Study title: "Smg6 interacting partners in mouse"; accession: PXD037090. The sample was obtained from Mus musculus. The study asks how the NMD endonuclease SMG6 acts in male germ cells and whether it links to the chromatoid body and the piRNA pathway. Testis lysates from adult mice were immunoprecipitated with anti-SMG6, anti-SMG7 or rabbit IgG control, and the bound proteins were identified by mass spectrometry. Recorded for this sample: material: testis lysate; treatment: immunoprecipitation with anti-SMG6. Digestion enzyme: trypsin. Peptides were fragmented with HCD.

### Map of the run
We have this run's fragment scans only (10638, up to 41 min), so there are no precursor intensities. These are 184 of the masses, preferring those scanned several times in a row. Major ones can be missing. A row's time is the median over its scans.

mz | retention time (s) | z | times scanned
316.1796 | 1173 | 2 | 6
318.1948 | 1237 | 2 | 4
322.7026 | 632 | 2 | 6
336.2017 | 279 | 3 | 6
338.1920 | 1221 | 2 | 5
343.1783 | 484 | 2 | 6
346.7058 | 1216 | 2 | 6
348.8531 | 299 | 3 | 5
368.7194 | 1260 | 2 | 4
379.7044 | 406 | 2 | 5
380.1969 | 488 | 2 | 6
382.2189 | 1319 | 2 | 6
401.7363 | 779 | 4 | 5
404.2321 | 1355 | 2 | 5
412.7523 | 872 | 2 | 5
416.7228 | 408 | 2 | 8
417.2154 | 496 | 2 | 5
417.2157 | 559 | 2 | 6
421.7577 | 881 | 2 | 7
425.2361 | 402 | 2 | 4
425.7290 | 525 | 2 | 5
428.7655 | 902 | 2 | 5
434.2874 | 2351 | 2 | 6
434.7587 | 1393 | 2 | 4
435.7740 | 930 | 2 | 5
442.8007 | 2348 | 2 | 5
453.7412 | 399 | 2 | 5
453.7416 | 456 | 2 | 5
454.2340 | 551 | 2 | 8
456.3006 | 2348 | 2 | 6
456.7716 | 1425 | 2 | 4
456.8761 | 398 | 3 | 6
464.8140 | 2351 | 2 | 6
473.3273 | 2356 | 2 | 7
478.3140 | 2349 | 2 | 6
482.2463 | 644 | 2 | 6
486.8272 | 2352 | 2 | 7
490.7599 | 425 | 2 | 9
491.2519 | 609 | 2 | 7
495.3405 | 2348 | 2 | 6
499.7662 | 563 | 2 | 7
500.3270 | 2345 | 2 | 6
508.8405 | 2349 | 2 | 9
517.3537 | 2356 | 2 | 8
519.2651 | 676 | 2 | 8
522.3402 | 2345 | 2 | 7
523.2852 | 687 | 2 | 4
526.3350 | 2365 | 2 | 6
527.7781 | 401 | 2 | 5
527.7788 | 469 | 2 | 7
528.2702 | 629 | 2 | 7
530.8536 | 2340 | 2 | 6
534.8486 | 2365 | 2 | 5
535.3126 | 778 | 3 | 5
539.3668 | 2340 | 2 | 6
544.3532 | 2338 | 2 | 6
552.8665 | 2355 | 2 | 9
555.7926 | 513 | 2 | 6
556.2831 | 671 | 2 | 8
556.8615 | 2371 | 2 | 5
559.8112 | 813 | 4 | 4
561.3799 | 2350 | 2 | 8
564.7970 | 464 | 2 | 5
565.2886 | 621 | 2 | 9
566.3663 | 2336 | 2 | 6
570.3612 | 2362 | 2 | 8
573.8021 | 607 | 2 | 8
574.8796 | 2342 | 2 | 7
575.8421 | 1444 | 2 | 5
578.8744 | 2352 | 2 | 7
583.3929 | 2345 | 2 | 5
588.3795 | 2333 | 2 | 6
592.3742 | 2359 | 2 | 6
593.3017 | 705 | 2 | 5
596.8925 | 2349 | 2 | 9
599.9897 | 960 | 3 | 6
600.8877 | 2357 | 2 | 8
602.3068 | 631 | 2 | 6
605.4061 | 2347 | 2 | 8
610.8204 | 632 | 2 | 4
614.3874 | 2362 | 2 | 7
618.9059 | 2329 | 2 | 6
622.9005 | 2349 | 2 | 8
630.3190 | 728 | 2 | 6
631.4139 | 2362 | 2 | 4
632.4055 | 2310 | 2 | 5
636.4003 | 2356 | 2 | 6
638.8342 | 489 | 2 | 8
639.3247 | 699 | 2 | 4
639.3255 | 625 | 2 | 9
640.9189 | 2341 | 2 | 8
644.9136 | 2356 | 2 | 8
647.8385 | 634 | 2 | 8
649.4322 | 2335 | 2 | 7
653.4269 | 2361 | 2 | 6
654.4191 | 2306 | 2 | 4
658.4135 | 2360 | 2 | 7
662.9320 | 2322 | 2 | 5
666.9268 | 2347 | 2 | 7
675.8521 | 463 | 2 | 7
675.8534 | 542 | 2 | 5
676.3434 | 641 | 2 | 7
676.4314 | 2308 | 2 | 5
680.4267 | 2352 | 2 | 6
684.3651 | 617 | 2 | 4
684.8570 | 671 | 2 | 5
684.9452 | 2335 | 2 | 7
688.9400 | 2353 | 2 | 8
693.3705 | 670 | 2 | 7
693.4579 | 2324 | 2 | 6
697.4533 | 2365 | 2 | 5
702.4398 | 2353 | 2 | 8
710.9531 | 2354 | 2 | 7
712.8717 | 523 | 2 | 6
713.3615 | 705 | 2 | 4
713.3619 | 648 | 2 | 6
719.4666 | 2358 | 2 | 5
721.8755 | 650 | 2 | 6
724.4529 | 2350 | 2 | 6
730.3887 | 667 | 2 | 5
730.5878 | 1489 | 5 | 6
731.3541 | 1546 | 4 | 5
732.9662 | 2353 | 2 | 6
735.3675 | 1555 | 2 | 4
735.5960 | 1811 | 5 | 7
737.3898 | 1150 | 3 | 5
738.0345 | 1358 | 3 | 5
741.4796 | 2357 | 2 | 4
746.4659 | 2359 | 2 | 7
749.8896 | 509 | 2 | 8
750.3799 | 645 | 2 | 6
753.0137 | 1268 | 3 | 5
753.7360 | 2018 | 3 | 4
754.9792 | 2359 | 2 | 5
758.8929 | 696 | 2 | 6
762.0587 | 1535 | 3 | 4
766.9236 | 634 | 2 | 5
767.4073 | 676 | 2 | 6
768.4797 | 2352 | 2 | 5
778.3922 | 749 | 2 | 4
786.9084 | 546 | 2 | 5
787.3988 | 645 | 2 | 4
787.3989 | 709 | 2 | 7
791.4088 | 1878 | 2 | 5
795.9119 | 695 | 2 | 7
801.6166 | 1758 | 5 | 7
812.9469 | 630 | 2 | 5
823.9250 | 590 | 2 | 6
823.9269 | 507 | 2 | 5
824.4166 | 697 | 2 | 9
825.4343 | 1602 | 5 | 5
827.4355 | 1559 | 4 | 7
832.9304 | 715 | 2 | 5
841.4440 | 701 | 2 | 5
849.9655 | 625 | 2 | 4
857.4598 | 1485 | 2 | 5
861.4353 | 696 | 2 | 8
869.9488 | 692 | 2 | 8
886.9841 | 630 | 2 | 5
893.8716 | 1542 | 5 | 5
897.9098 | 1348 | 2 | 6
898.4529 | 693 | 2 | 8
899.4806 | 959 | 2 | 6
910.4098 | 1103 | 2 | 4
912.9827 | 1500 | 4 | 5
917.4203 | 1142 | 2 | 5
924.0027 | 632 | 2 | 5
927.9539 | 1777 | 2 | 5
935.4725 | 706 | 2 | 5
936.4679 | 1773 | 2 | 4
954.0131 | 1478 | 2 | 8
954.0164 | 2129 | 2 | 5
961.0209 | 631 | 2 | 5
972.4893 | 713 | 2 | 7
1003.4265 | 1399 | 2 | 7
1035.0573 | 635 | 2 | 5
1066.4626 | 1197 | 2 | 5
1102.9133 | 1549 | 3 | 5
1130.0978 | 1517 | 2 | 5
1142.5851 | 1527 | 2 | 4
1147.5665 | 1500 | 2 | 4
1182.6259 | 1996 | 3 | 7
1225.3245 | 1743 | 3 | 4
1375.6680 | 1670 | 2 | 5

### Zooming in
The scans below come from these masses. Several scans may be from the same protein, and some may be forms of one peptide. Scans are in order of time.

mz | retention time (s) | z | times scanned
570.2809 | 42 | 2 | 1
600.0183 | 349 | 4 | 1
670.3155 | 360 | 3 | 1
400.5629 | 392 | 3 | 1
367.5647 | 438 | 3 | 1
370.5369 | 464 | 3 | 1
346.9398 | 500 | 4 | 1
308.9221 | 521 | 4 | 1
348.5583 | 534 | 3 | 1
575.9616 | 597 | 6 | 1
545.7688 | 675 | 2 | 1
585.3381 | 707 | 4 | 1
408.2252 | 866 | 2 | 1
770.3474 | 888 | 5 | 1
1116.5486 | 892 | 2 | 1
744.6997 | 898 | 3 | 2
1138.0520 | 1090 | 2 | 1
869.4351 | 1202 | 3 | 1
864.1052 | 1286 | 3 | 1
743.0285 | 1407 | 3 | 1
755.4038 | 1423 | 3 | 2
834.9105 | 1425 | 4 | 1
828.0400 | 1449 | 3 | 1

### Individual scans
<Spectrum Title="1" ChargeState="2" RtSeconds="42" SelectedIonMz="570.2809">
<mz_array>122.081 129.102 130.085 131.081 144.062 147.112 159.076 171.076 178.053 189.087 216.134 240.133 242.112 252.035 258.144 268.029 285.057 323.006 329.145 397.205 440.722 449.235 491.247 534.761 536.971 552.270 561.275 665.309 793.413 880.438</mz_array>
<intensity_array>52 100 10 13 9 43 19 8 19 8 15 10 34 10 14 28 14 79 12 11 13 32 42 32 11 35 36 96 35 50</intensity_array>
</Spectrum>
Assignments: {"147.11": "y1 +K", "449.24": "y4 +SSQ", "665.31": "y6 +SE", "793.41": "y7 +K", "397.21": "y7^2", "880.44": "y8 +S", "440.72": "y8^2", "491.25": "y9^2 +T", "534.76": "y10^2 +S", "159.08": "b2 +AS", "129.10": "y1-18", "130.09": "y1-17", "258.14": "y2-17", "242.11": "b3-18", "329.15": "b4-18", "131.08": "a2", "561.28": "precursor-18^2", "171.08": "internal ST-18", "189.09": "internal ST", "216.13": "internal SK"}
Candidates, best first:
- ASTSKSESSQK - 99%

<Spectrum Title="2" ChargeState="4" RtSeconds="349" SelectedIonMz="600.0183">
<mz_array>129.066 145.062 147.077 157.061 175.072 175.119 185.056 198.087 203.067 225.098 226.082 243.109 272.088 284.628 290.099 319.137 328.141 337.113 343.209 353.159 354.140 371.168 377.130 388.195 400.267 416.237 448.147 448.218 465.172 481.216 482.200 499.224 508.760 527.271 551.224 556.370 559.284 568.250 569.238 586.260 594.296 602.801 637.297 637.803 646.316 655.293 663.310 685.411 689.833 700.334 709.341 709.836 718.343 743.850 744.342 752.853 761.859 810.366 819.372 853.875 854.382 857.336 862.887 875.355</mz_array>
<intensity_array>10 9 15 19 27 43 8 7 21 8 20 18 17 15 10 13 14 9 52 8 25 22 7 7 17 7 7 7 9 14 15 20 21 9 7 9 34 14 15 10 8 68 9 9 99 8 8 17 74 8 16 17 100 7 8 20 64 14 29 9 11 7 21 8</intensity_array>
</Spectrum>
Assignments: {"175.12": "y1 +R", "400.27": "y3 +PK", "556.37": "y4 +R", "685.41": "y5 +E", "343.21": "y5^2", "508.76": "y8^2 +SED", "559.28": "y9^2 +T", "602.80": "y10^2 +S", "646.32": "y11^2 +S", "689.83": "y12^2 +S", "718.34": "y13^2 +G", "761.86": "y14^2 +S", "819.37": "y15^2 +D", "862.89": "y16^2 +S", "243.11": "b2 +QN", "371.17": "b3 +Q", "499.22": "b4 +Q", "586.26": "b5 +S", "875.36": "b8 +SSD", "637.80": "y11-17^2", "709.34": "y13-18^2", "709.84": "y13-17^2", "752.85": "y14-18^2", "810.37": "y15-18^2", "854.38": "y16-17^2", "225.10": "b2-18", "226.08": "b2-17", "353.16": "b3-18", "354.14": "b3-17", "481.22": "b4-18", "482.20": "b4-17", "568.25": "b5-18", "569.24": "b5-17", "857.34": "b8-18", "145.06": "internal SG", "147.08": "internal SS-28", "157.06": "internal SS-18", "175.07": "internal SS", "185.06": "internal SD-18", "203.07": "internal SD", "272.09": "internal SSD-18", "290.10": "internal SSD", "377.13": "internal SSSD"}
Candidates, best first:
- QNQQSSSDSGSSSTSEDERPKR - 99%

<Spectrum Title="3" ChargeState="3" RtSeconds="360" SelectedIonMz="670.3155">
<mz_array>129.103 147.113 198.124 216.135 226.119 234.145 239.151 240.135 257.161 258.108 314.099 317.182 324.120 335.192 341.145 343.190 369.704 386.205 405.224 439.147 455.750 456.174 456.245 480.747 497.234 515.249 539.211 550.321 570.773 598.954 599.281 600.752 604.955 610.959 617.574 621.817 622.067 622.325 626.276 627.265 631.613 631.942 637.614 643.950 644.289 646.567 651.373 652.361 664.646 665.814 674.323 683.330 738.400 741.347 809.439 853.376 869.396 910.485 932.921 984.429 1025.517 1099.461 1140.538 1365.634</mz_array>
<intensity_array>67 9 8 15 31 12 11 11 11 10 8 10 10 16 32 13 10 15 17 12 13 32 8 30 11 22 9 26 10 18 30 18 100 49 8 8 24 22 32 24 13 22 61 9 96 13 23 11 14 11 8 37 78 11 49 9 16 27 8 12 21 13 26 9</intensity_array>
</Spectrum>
Assignments: {"147.11": "y1 +K", "234.15": "y2 +S", "335.19": "y3 +T", "550.32": "y5 +SK", "651.37": "y6 +T", "738.40": "y7 +S", "369.70": "y7^2", "809.44": "y8 +A", "405.22": "y8^2", "910.49": "y9 +T", "455.75": "y9^2", "1025.52": "y10 +D", "1140.54": "y11 +D", "570.77": "y11^2", "1365.63": "y13 +PQ", "683.33": "y13^2", "257.16": "b2 +KQ", "386.21": "b3 +E", "515.25": "b4 +E", "644.29": "b5 +E", "741.35": "b6 +P", "869.40": "b7 +Q", "984.43": "b8 +D", "1099.46": "b9 +D", "600.75": "b10^2 +T", "129.10": "y1-18", "216.14": "y2-18", "317.18": "y3-18", "674.32": "y13-18^2", "239.15": "b2-18", "240.14": "b2-17", "497.23": "b4-18", "626.28": "b5-18", "627.27": "b5-17", "664.65": "precursor-17^3", "198.12": "internal PQ-28", "226.12": "internal PQ", "258.11": "internal QE", "341.15": "internal PQD", "456.17": "internal PQDD"}
Candidates, best first:
- KQEEEPQDDTASTSKTSK - 99%

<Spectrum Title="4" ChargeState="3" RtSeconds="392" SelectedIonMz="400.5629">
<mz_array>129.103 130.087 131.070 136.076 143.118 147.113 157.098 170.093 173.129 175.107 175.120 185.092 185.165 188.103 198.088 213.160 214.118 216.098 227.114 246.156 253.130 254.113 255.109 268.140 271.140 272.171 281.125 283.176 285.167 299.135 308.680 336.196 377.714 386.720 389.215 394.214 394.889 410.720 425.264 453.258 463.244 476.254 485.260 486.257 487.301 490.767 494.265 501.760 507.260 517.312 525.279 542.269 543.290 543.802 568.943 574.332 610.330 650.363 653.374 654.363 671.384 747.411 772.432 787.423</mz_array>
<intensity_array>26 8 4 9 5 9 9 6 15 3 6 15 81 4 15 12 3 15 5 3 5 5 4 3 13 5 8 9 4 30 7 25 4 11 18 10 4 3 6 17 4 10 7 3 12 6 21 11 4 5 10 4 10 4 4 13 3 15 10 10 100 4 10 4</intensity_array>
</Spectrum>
Assignments: {"147.11": "y1 +K", "389.22": "y4 +GGQ", "517.31": "y5 +K", "574.33": "y6 +G", "671.38": "y7 +P", "336.20": "y7^2", "772.43": "y8 +T", "386.72": "y8^2", "494.27": "y11^2 +GGT", "543.80": "y12^2 +V", "213.16": "b2 +LV", "129.10": "y1-18", "130.09": "y1-17", "654.36": "y7-17", "377.71": "y8-18^2", "485.26": "y11-18^2", "185.17": "a2", "394.89": "precursor-17^3", "157.10": "internal VG", "198.09": "internal GGT-18", "214.12": "internal VGG", "216.10": "internal GGT", "283.18": "internal PGK", "525.28": "internal PGKGGQ"}
Candidates, best first:
- LVGGTTPGKGGQK - 99%

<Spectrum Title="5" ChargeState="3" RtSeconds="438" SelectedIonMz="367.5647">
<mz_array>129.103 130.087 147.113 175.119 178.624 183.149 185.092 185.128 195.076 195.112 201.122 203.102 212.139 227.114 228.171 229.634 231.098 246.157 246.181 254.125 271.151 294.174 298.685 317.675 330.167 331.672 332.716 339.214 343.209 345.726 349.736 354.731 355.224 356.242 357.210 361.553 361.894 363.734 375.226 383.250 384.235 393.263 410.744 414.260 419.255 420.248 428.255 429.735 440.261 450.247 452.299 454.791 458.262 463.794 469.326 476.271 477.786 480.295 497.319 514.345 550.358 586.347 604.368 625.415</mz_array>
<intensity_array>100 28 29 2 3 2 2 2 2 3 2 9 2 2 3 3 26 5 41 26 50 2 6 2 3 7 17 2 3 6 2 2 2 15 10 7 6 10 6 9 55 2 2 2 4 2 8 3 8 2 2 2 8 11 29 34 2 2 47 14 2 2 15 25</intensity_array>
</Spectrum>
Assignments: {"147.11": "y1 +K", "246.18": "y2 +V", "375.23": "y3 +E", "476.27": "y4 +T", "604.37": "y5 +K", "271.15": "b2 +NR", "384.24": "b3 +I", "497.32": "b4 +I", "625.42": "b5 +K", "363.73": "b6^2 +T", "428.26": "b7^2 +E", "477.79": "b8^2 +V", "129.10": "y1-18", "130.09": "y1-17", "228.17": "y2-18", "357.21": "y3-18", "458.26": "y4-18", "229.63": "y4-18^2", "294.17": "y5-17^2", "254.13": "b2-17", "480.30": "b4-17", "354.73": "b6-18^2", "355.22": "b6-17^2", "419.26": "b7-18^2", "356.24": "a3", "469.33": "a4", "203.10": "internal TE-28", "231.10": "internal TE", "330.17": "internal TEV"}
Candidates, best first:
- NRIIKTEVK - 99%

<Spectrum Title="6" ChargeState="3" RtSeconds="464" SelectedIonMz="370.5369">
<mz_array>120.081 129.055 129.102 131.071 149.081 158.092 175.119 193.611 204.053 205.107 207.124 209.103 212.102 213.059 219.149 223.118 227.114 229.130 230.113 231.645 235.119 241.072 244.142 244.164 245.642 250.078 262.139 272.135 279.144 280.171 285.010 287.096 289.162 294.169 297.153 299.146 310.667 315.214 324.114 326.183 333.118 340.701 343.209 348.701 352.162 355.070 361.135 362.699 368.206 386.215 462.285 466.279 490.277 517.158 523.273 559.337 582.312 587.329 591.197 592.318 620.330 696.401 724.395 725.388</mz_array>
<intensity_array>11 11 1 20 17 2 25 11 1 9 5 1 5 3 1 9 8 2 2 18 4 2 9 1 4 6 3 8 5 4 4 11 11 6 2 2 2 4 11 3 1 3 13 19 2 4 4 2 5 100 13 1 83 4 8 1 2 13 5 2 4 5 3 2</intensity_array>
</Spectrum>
Assignments: {"175.12": "y1 +R", "289.16": "y2 +N", "386.22": "y3 +P", "193.61": "y3^2", "523.27": "y4 +H", "262.14": "y4^2", "620.33": "y5 +P", "310.67": "y5^2", "244.14": "b2 +SR", "343.21": "b3 +V", "490.28": "b4 +F", "245.64": "b4^2", "587.33": "b5 +P", "294.17": "b5^2", "724.40": "b6 +H", "362.70": "b6^2", "158.09": "y1-17", "272.14": "y2-17", "368.21": "y3-18", "227.11": "b2-17", "326.18": "b3-17", "315.21": "a3", "462.29": "a4", "559.34": "a5", "207.12": "internal PH-28", "212.10": "internal PN", "235.12": "internal PH", "120.08": "immonium F"}
Candidates, best first:
- SRVFPHPNR - 99%

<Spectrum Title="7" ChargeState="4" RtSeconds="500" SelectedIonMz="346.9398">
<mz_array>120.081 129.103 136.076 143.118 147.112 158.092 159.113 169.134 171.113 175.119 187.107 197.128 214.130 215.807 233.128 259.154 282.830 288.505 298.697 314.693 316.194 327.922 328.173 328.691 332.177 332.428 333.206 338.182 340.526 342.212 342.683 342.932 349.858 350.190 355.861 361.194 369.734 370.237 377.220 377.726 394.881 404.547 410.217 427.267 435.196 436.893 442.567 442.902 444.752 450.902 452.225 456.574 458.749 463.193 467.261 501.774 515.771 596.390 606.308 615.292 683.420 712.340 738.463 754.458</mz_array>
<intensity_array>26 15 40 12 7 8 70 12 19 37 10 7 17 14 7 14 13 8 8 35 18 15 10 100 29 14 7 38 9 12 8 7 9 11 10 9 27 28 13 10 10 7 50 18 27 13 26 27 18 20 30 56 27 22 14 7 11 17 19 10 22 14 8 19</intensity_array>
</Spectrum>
Assignments: {"175.12": "y1 +R", "338.18": "y2 +Y", "452.23": "y3 +N", "615.29": "y4 +Y", "712.34": "y5 +P", "410.22": "y9^3", "214.13": "b2 +RG", "361.19": "b3 +F", "259.15": "b4^2 +R", "467.26": "b7^2 +RPY", "349.86": "b8^3 +N", "158.09": "y1-17", "435.20": "y3-17", "606.31": "y9-17^2", "328.69": "b5-17^2", "377.22": "b6-17^2", "458.75": "b7-17^2", "515.77": "b8-17^2", "333.21": "a3", "342.68": "precursor-17^4", "120.08": "immonium F", "136.08": "immonium Y", "342.93": "precursor-17^4+i", "350.19": "b8^3+i"}
Candidates, best first:
- RGFRRPYNYR - 99%

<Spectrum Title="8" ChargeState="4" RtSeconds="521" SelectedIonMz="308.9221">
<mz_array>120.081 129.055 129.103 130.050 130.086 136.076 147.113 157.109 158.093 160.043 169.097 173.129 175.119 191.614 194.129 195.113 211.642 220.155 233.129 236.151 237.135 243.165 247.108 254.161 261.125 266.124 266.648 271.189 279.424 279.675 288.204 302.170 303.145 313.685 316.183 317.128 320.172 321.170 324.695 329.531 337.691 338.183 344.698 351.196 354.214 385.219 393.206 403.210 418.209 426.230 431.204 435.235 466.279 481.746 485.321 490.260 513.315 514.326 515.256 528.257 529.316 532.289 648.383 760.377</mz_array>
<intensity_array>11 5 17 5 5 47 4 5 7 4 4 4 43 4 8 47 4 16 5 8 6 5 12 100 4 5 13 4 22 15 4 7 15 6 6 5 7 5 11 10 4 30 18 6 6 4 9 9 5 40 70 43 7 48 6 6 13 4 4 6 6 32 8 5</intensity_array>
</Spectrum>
Assignments: {"175.12": "y1 +R", "338.18": "y2 +Y", "435.24": "y3 +P", "532.29": "y4 +P", "266.65": "y4^2", "344.70": "y5^2 +R", "426.23": "y6^2 +Y", "490.26": "y7^2 +Q", "254.16": "b2 +RP", "191.61": "b3^2 +Q", "351.20": "b5^2 +YR", "157.11": "y1-18", "158.09": "y1-17", "320.17": "y2-18", "418.21": "y3-17", "515.26": "y4-17", "481.75": "y7-17^2", "236.15": "b2-18", "237.14": "b2-17", "528.26": "b4-17", "195.11": "internal PP", "233.13": "internal PY-28", "261.13": "internal PY", "136.08": "immonium Y"}
Candidates, best first:
- RPQYRPPYR - 99%

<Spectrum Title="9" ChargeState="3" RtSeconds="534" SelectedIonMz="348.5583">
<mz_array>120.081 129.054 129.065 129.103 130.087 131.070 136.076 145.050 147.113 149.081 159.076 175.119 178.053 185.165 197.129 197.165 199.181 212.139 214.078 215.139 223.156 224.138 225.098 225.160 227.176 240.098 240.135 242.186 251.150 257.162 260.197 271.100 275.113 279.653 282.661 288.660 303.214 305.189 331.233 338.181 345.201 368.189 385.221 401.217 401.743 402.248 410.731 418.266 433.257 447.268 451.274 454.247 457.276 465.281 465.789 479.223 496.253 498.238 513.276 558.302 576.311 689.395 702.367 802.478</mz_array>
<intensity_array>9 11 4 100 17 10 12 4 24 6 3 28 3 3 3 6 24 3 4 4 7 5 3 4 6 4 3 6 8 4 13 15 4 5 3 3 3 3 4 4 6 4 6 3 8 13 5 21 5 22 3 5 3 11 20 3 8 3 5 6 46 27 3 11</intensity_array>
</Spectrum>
Assignments: {"175.12": "y1 +R", "303.21": "y2 +K", "447.27": "y4 +GS", "224.14": "y4^2", "576.31": "y5 +E", "288.66": "y5^2", "689.40": "y6 +I", "345.20": "y6^2", "802.48": "y7 +L", "401.74": "y7^2", "465.79": "y8^2 +K", "242.19": "b2 +IK", "558.30": "y5-18", "279.65": "y5-18^2", "457.28": "y8-17^2", "225.16": "b2-17"}
Candidates, best first:
- IKLIEGSKR - 99%

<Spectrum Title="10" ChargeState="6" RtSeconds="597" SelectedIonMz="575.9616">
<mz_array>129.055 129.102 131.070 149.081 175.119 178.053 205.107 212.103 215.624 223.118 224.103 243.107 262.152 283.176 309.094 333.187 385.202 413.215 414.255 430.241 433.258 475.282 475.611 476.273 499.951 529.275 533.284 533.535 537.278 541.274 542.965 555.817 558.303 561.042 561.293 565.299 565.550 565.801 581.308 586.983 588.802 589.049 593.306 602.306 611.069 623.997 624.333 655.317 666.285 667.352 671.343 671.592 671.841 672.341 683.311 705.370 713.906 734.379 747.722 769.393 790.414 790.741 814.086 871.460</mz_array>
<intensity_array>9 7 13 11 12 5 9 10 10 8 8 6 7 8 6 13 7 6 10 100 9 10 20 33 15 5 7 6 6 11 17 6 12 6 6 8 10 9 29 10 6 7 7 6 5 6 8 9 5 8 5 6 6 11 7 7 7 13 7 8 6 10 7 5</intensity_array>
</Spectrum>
Assignments: {"175.12": "y1 +R", "333.19": "y3 +SA", "430.24": "y4 +P", "215.62": "y4^2", "558.30": "y5 +Q", "672.34": "y6 +N", "769.39": "y7 +P", "385.20": "y7^2", "414.26": "b12^3", "433.26": "b13^3 +G", "713.91": "b14^2 +E", "476.27": "b14^3", "499.95": "b15^3 +A", "542.97": "b16^3 +E", "871.46": "b17^2 +D", "581.31": "b17^3", "747.72": "b21^3", "790.41": "b22^3 +Q", "814.09": "b23^3 +A", "413.22": "y4-17", "541.27": "y5-17", "655.32": "y6-17", "555.82": "b11-17^2", "212.10": "internal PN", "243.11": "internal NQ", "790.74": "b22^3+i"}
Candidates, best first:
- RGPARPRPAPAIGEAEDKENQQAANGPNQPSAR - 99%

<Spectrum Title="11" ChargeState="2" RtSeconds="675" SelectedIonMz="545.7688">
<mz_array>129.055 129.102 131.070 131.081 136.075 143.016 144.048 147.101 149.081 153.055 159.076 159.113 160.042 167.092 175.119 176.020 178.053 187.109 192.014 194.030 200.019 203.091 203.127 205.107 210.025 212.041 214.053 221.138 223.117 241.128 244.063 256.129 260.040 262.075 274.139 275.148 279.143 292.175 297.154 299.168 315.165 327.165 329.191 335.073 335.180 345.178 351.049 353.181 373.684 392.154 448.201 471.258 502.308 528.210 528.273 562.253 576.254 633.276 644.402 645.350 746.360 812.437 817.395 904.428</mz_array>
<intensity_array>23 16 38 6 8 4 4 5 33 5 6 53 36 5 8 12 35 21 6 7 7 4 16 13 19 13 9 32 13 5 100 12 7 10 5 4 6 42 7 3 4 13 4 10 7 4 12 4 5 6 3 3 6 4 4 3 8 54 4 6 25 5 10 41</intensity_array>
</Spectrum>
Assignments: {"175.12": "y1 +R", "329.19": "y3 +GP", "576.25": "y5 +SC(+57.02)", "633.28": "y6 +G", "746.36": "y7 +L", "373.68": "y7^2", "817.40": "y8 +A", "904.43": "y9 +S", "187.11": "b2 +SV", "274.14": "b3 +S", "345.18": "b4 +A", "256.13": "b3-18", "327.17": "b4-18", "159.11": "a2"}
Candidates, best first:
- SVSALGSC(+57.02)GPR - 99%

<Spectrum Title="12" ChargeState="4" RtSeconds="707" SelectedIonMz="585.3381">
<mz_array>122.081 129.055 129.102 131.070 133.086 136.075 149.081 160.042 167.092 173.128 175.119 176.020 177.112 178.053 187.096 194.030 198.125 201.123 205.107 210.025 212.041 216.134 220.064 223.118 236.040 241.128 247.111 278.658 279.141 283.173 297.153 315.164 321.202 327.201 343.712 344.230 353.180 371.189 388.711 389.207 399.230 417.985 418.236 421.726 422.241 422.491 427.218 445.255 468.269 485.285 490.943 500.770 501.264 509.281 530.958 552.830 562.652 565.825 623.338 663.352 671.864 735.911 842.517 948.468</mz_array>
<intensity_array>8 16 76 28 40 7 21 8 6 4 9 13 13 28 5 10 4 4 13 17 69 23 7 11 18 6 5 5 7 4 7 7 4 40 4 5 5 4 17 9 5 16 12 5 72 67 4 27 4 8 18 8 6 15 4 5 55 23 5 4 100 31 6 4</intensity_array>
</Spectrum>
Assignments: no ion series assigned
Candidates, best first: no peptide assigned

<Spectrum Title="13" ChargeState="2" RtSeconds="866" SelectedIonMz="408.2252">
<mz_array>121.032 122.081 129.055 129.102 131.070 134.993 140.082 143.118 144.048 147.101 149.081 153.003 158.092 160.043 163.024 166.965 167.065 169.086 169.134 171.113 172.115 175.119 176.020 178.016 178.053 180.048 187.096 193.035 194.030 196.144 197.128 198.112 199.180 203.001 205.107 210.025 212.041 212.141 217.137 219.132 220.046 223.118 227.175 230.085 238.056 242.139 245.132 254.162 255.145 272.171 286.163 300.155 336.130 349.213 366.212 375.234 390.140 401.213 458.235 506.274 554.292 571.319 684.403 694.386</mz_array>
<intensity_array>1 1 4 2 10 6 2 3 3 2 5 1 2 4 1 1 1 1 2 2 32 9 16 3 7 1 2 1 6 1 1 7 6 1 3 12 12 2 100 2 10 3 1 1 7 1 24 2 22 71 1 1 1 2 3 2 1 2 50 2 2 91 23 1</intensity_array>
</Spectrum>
Assignments: {"175.12": "y1 +R", "272.17": "y2 +P", "401.21": "y3 +E", "458.24": "y4 +G", "571.32": "y5 +I", "286.16": "y5^2", "684.40": "y6 +L", "245.13": "b2 +ML", "158.09": "y1-17", "254.16": "y2-18", "255.15": "y2-17", "554.29": "y5-17", "217.14": "a2", "143.12": "internal IG-28", "171.11": "internal IG", "199.18": "internal LI-28", "227.18": "internal LI", "300.16": "internal IGE"}
Candidates, best first:
- MLIGEPR - 99%

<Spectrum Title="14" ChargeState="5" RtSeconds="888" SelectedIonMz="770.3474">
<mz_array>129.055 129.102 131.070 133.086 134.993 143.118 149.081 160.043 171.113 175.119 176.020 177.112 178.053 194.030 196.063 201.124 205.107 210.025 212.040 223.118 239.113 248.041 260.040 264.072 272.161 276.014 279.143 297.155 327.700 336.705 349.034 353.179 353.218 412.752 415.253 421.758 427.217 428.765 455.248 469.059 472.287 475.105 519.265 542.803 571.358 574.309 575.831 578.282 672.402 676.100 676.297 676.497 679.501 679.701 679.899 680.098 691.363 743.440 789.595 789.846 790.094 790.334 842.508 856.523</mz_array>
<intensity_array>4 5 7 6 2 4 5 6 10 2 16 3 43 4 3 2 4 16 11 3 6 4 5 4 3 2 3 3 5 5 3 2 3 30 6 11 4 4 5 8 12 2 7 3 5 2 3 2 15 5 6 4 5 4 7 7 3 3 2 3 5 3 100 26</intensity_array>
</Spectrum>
Assignments: no ion series assigned
Candidates, best first: not identified

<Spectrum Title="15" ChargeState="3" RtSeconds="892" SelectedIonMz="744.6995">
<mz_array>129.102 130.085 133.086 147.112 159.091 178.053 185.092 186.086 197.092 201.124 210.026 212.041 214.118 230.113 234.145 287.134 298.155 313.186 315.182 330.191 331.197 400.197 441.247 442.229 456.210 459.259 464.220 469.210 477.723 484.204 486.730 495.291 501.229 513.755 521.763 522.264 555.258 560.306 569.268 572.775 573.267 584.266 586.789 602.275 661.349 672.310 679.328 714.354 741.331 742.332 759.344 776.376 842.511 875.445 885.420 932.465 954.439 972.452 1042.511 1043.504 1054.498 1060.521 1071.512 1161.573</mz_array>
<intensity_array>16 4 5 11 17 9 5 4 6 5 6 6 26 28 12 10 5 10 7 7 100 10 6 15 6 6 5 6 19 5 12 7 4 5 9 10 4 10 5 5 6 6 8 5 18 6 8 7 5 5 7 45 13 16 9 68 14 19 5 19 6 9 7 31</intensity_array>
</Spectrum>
Assignments: {"147.11": "y1 +K", "234.15": "y2 +S", "331.20": "y3 +P", "459.26": "y4 +Q", "560.31": "y5 +T", "661.35": "y6 +T", "776.38": "y7 +D", "875.45": "y8 +V", "932.47": "y9 +G", "1060.52": "y10 +Q", "1161.57": "y11 +T", "214.12": "b2 +VN", "400.20": "b3 +W", "714.35": "b6 +KAD", "885.42": "b8 +GN", "972.45": "b9 +S", "486.73": "b9^2", "1071.51": "b10 +V", "586.79": "b11^2 +T", "679.33": "b13^2 +QG", "129.10": "y1-18", "130.09": "y1-17", "313.19": "y3-18", "441.25": "y4-18", "442.23": "y4-17", "759.34": "y7-17", "1042.51": "y10-18", "521.76": "y10-18^2", "572.78": "y11-17^2", "197.09": "b2-17", "954.44": "b9-18", "477.72": "b9-18^2", "1054.50": "b10-17", "185.09": "internal PS", "186.09": "internal QG", "201.12": "internal VT", "230.11": "internal TQ", "287.13": "internal TQG", "315.18": "internal WK", "159.09": "immonium W", "522.26": "y10-18^2+i"}
Candidates, best first:
- VNWKADGNSVTQGVDTTQPSK - 99%

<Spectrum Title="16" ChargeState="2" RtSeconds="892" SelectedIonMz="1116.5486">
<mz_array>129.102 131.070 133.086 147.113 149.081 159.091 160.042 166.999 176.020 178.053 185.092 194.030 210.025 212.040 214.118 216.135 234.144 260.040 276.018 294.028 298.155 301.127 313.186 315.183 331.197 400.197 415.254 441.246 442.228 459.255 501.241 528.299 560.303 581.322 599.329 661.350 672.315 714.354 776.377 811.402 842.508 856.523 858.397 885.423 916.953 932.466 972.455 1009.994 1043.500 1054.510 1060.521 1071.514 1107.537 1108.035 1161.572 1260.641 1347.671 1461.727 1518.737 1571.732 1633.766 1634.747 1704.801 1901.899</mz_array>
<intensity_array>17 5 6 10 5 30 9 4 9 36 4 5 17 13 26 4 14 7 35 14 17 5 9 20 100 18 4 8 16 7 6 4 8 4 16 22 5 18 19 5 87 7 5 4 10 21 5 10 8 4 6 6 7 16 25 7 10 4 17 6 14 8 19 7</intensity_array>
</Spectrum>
The same neutral mass as scan 15, at another charge and at about the same time. Shared peaks include that scan's y3, y4, y5, y6, y7, y9, y10 and y11.
Assignments: {"147.11": "y1 +K", "234.14": "y2 +S", "331.20": "y3 +P", "459.26": "y4 +Q", "560.30": "y5 +T", "661.35": "y6 +T", "776.38": "y7 +D", "932.47": "y9 +GV", "1060.52": "y10 +Q", "1161.57": "y11 +T", "1260.64": "y12 +V", "1347.67": "y13 +S", "1461.73": "y14 +N", "1518.74": "y15 +G", "1633.77": "y16 +D", "1704.80": "y17 +A", "916.95": "y18^2 +K", "1009.99": "y19^2 +W", "214.12": "b2 +VN", "400.20": "b3 +W", "599.33": "b5 +KA", "714.35": "b6 +D", "885.42": "b8 +GN", "972.46": "b9 +S", "1071.51": "b10 +V", "1571.73": "b15", "1901.90": "b18 +TTQ", "1043.50": "b20^2 +PS", "129.10": "y1-18", "216.14": "y2-18", "313.19": "y3-18", "441.25": "y4-18", "442.23": "y4-17", "581.32": "b5-18", "1107.54": "precursor-18^2", "1108.04": "precursor-17^2", "185.09": "internal PS", "301.13": "internal NW", "315.18": "internal WK", "501.24": "internal WKAD", "159.09": "immonium W"}
Candidates, best first:
- VNWKADGNSVTQGVDTTQPSK - 99%

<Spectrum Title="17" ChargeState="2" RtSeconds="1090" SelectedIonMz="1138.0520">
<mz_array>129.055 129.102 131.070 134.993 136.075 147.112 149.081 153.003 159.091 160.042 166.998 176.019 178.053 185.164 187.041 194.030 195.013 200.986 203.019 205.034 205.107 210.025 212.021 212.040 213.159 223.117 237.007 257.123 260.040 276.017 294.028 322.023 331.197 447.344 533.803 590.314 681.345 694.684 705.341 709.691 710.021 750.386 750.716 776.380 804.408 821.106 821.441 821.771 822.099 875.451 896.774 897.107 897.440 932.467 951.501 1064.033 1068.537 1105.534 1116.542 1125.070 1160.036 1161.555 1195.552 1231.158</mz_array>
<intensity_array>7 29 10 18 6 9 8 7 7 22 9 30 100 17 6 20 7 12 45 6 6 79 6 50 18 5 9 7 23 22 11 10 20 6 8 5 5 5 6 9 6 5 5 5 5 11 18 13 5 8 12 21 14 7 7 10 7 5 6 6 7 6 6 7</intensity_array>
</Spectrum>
Assignments: {"147.11": "y1 +K", "331.20": "y3 +PS", "776.38": "y7", "875.45": "y8 +V", "932.47": "y9 +G", "257.12": "b2 +(+43.01)-VN", "129.10": "y1-18", "159.09": "immonium W"}
Candidates, best first:
- (+43.01)-VNWKADGNSVTQGVDTTQPSK - 30%

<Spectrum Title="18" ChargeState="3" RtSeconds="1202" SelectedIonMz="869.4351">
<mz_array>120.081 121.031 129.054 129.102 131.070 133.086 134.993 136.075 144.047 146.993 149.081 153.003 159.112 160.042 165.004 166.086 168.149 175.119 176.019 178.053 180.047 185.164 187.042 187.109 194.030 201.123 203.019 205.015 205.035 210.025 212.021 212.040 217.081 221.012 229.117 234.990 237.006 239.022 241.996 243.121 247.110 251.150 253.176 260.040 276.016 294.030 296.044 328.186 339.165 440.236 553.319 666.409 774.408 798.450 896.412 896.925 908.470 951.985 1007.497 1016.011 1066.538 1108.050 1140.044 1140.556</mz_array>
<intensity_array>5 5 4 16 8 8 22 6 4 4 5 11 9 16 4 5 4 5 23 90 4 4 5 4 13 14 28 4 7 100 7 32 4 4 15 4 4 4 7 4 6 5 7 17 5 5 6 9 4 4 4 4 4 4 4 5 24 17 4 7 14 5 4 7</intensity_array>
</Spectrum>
Assignments: {"175.12": "y1 +R", "908.47": "y17^2", "951.99": "y18^2 +S", "1016.01": "y19^2 +Q", "1066.54": "y20^2 +T", "229.12": "b2 +DI", "328.19": "b3 +V", "1007.50": "y19-17^2", "201.12": "a2"}
Candidates, best first:
- DIVM(+15.99)TQSPATLSVTPGDRVSLSC(+57.02)R - 90%

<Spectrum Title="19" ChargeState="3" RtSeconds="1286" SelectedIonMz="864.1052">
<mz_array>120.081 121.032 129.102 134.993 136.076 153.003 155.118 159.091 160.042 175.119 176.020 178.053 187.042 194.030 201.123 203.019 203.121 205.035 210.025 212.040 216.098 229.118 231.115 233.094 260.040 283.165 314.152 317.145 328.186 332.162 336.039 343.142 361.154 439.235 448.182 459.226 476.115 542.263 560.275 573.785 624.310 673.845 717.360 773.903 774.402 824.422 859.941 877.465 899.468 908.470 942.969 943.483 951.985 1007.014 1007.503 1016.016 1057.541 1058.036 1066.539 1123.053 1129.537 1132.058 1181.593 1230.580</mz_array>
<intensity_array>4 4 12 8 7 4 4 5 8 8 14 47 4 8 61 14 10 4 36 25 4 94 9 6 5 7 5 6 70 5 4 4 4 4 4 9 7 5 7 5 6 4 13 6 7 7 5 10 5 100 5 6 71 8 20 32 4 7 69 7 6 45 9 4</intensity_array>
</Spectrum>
Relative to scan 18, the neutral mass is about 15.99 Da lighter. The peaks in common include that scan's b2, b3, y1, y17^2, y18^2, y19^2 and y20^2.
Assignments: {"175.12": "y1 +R", "877.47": "y7", "439.24": "y7^2", "573.79": "y10^2 +PGD", "624.31": "y11^2 +T", "673.85": "y12^2 +V", "717.36": "y13^2 +S", "773.90": "y14^2 +L", "824.42": "y15^2 +T", "859.94": "y16^2 +A", "908.47": "y17^2 +P", "951.99": "y18^2 +S", "1016.02": "y19^2 +Q", "1066.54": "y20^2 +T", "1132.06": "y21^2 +M", "1181.59": "y22^2 +V", "229.12": "b2 +DI", "328.19": "b3 +V", "459.23": "b4 +M", "560.28": "b5 +T", "1129.54": "y10-17", "1230.58": "y11-17", "899.47": "y17-18^2", "1007.01": "y19-18^2", "1007.50": "y19-17^2", "1057.54": "y20-18^2", "1123.05": "y21-18^2", "542.26": "b5-18", "201.12": "a2", "203.12": "internal VM-28", "216.10": "internal QS", "231.12": "internal VM", "233.09": "internal MT", "314.15": "internal VMT-18", "317.15": "internal TQS", "332.16": "internal VMT", "343.14": "internal MTQ-18", "361.15": "internal MTQ", "448.18": "internal MTQS", "774.40": "y14^2+i", "1058.04": "y20-18^2+i"}
Candidates, best first:
- DIVMTQSPATLSVTPGDRVSLSC(+57.02)R - 99%

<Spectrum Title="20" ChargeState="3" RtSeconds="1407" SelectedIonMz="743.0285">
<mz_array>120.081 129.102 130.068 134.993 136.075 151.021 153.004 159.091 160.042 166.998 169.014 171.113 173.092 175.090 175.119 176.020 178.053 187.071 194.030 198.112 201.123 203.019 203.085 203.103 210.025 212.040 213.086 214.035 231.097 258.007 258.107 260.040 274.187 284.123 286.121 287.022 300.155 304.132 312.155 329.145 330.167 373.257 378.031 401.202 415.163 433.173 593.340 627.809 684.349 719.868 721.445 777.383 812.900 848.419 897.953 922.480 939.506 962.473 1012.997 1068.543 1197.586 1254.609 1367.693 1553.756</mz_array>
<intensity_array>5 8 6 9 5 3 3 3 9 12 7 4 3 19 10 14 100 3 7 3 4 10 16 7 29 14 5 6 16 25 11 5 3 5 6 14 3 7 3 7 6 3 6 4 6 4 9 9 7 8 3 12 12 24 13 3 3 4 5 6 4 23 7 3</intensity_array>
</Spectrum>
Assignments: {"175.12": "y1 +R", "274.19": "y2 +V", "373.26": "y3 +V", "593.34": "y5 +GY", "939.51": "y7 +W(+31.99)K", "1068.54": "y8 +E", "1197.59": "y9 +E", "1254.61": "y10 +G", "627.81": "y10^2", "1367.69": "y11 +L", "684.35": "y11^2", "719.87": "y12^2 +A", "1553.76": "y13 +D", "777.38": "y13^2", "812.90": "y14^2 +A", "848.42": "y15^2 +A", "897.95": "y16^2 +V", "962.47": "y17^2 +E", "1013.00": "y18^2 +T", "203.09": "b2 +MA", "304.13": "b3 +T", "433.17": "b4 +E", "922.48": "y7-17", "286.12": "b3-18", "415.16": "b4-18", "175.09": "a2", "258.11": "internal AAD", "300.16": "internal EVA", "312.16": "internal TEV-18", "329.15": "internal AADA", "330.17": "internal TEV", "401.20": "internal ATEV", "136.08": "immonium Y", "159.09": "immonium W"}
Candidates, best first:
- MATEVAADALGEEW(+31.99)KGYVVR - 90%

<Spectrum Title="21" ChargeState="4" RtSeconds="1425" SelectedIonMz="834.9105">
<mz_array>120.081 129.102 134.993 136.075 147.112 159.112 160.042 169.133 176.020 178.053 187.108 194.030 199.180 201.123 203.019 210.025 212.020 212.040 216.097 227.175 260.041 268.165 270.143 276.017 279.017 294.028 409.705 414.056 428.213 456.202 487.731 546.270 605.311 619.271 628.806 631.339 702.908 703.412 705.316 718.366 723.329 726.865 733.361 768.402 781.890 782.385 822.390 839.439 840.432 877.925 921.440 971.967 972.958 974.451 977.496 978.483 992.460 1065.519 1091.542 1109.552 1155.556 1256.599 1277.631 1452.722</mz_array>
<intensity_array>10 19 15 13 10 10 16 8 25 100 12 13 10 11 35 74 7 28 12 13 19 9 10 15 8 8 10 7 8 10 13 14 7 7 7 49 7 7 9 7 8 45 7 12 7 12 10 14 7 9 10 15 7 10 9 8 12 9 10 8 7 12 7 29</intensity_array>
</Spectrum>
Assignments: {"147.11": "y1 +K", "631.34": "y6", "768.40": "y7 +H", "839.44": "y8 +A", "1155.56": "y11 +CNV", "1256.60": "y12 +T", "628.81": "y12^2", "1452.72": "y14 +PV", "726.87": "y14^2", "877.93": "y17^2 +SSQ", "921.44": "y18^2 +S", "971.97": "y19^2 +T", "216.10": "b2 +QS", "723.33": "b7", "1109.55": "b11", "129.10": "y1-18", "781.89": "y15-18^2", "782.39": "y15-17^2", "619.27": "b6-17", "705.32": "b7-18", "992.46": "b10-18", "1091.54": "b11-18", "1277.63": "b13-18", "270.14": "internal PAT", "136.08": "immonium Y"}
Candidates, best first:
- QSSGLYSLSSVVSVTSSSQPVTCNVAHPATNTK - 90%

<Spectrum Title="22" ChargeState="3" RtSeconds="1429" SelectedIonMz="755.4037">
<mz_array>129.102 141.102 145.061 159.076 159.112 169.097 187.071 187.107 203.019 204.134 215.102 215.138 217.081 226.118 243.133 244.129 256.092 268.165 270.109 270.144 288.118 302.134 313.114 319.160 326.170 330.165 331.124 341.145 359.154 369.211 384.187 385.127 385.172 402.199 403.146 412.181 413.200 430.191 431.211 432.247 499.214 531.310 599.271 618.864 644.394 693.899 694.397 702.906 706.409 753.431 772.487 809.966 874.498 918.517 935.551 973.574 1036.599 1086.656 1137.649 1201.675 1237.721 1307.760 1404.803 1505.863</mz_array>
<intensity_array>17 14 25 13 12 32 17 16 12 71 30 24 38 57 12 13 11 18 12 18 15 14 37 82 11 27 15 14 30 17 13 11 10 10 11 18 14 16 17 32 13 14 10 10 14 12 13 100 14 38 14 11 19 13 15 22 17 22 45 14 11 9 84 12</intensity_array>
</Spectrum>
Assignments: {"204.13": "y2 +GK", "319.16": "y3 +D", "1505.86": "y13", "753.43": "y13^2", "244.13": "b3 +VGS", "430.19": "b5 +GE", "599.27": "b11^2", "187.11": "y2-17", "302.13": "y3-17", "226.12": "b3-18", "412.18": "b5-18", "129.10": "a2", "402.20": "a5", "270.11": "internal PDG", "326.17": "internal LPD", "331.12": "internal GSGE"}
Candidates, best first:
- VGSGENNTFKYVKPITLPDGK - 55%

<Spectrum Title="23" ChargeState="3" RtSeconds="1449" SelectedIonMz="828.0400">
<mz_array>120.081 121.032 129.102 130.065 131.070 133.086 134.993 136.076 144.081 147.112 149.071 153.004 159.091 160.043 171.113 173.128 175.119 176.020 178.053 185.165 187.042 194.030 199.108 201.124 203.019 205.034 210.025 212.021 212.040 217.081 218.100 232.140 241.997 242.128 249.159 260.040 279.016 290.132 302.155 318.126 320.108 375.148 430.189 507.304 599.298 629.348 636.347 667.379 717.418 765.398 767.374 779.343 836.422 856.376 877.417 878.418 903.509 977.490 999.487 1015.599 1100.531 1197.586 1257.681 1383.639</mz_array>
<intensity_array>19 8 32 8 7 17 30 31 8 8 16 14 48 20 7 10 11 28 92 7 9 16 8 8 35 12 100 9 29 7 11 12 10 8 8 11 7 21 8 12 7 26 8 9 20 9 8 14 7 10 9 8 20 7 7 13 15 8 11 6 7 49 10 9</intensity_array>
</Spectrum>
Assignments: {"175.12": "y1 +R", "232.14": "y2 +G", "507.30": "y4 +FK", "636.35": "y5 +E", "765.40": "y6 +E", "836.42": "y7 +A", "999.49": "y8 +Y", "1100.53": "y9 +T", "1197.59": "y10 +P", "599.30": "y10^2", "1383.64": "y12 +GE", "318.13": "b2 +WM", "375.15": "b3 +G", "290.13": "a2", "302.16": "internal GMI", "320.11": "internal MGM", "120.08": "immonium F", "136.08": "immonium Y", "159.09": "immonium W"}
Candidates, best first:
- WMGMIYTDTGEPTYAEEFKGR - 99%

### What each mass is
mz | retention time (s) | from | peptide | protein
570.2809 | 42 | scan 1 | ASTSKSESSQK | Rps6
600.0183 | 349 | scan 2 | QNQQSSSDSGSSSTSEDERPKR | Srrm1
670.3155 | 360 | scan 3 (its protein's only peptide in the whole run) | KQEEEPQDDTASTSKTSK | Ddx21 (rests on one peptide)
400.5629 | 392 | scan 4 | LVGGTTPGKGGQK | Suclg1
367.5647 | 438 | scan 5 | NRIIKTEVK | Rpl14
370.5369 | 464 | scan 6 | SRVFPHPNR | Ybx3
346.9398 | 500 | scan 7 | RGFRRPYNYR | Ybx3
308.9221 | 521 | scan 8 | RPQYRPPYR | Ybx3
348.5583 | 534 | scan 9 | IKLIEGSKR | Srsf5
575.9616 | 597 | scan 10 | RGPARPRPAPAIGEAEDKENQQAANGPNQPSAR | Ybx3
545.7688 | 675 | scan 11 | SVSALGSC(+57.02)GPR | -
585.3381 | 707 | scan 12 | not assigned | -
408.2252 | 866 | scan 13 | MLIGEPR | Cstf2t
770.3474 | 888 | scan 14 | not assigned | -
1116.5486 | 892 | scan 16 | VNWKADGNSVTQGVDTTQPSK | -
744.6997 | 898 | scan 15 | VNWKADGNSVTQGVDTTQPSK | -
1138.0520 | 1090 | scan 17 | (+43.01)-VNWKADGNSVTQGVDTTQPSK (only a guess) | -
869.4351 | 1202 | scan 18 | DIVM(+15.99)TQSPATLSVTPGDRVSLSC(+57.02)R | B2 12-1 anti-human butyrylcholinesterase (BChE) light chain variable region (A0A0M4KPD8)
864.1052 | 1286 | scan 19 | DIVMTQSPATLSVTPGDRVSLSC(+57.02)R | B2 12-1 anti-human butyrylcholinesterase (BChE) light chain variable region (A0A0M4KPD8)
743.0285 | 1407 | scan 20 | MATEVAADALGEEW(+31.99)KGYVVR | Rps6
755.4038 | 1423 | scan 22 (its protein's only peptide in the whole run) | VGSGENNTFKYVKPITLPDGK (uncertain) | Dzank1, if the peptide is right (rests on one peptide)
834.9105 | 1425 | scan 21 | QSSGLYSLSSVVSVTSSSQPVTCNVAHPATNTK | -
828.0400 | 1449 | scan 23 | WMGMIYTDTGEPTYAEEFKGR | Ighv9-1

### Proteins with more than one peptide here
- Scans 1 and 20: 2 peptides of Small ribosomal subunit protein eS6 (Rps6, P62754). These scans cover residues 32-51 and 239-249 of its 249 residues.
- Scans 6, 7, 8 and 10: 4 peptides of Y-box-binding protein 3 (Ybx3, Q9JKB3). These scans cover residues 217-225, 242-250 and 283-325 of its 361 residues.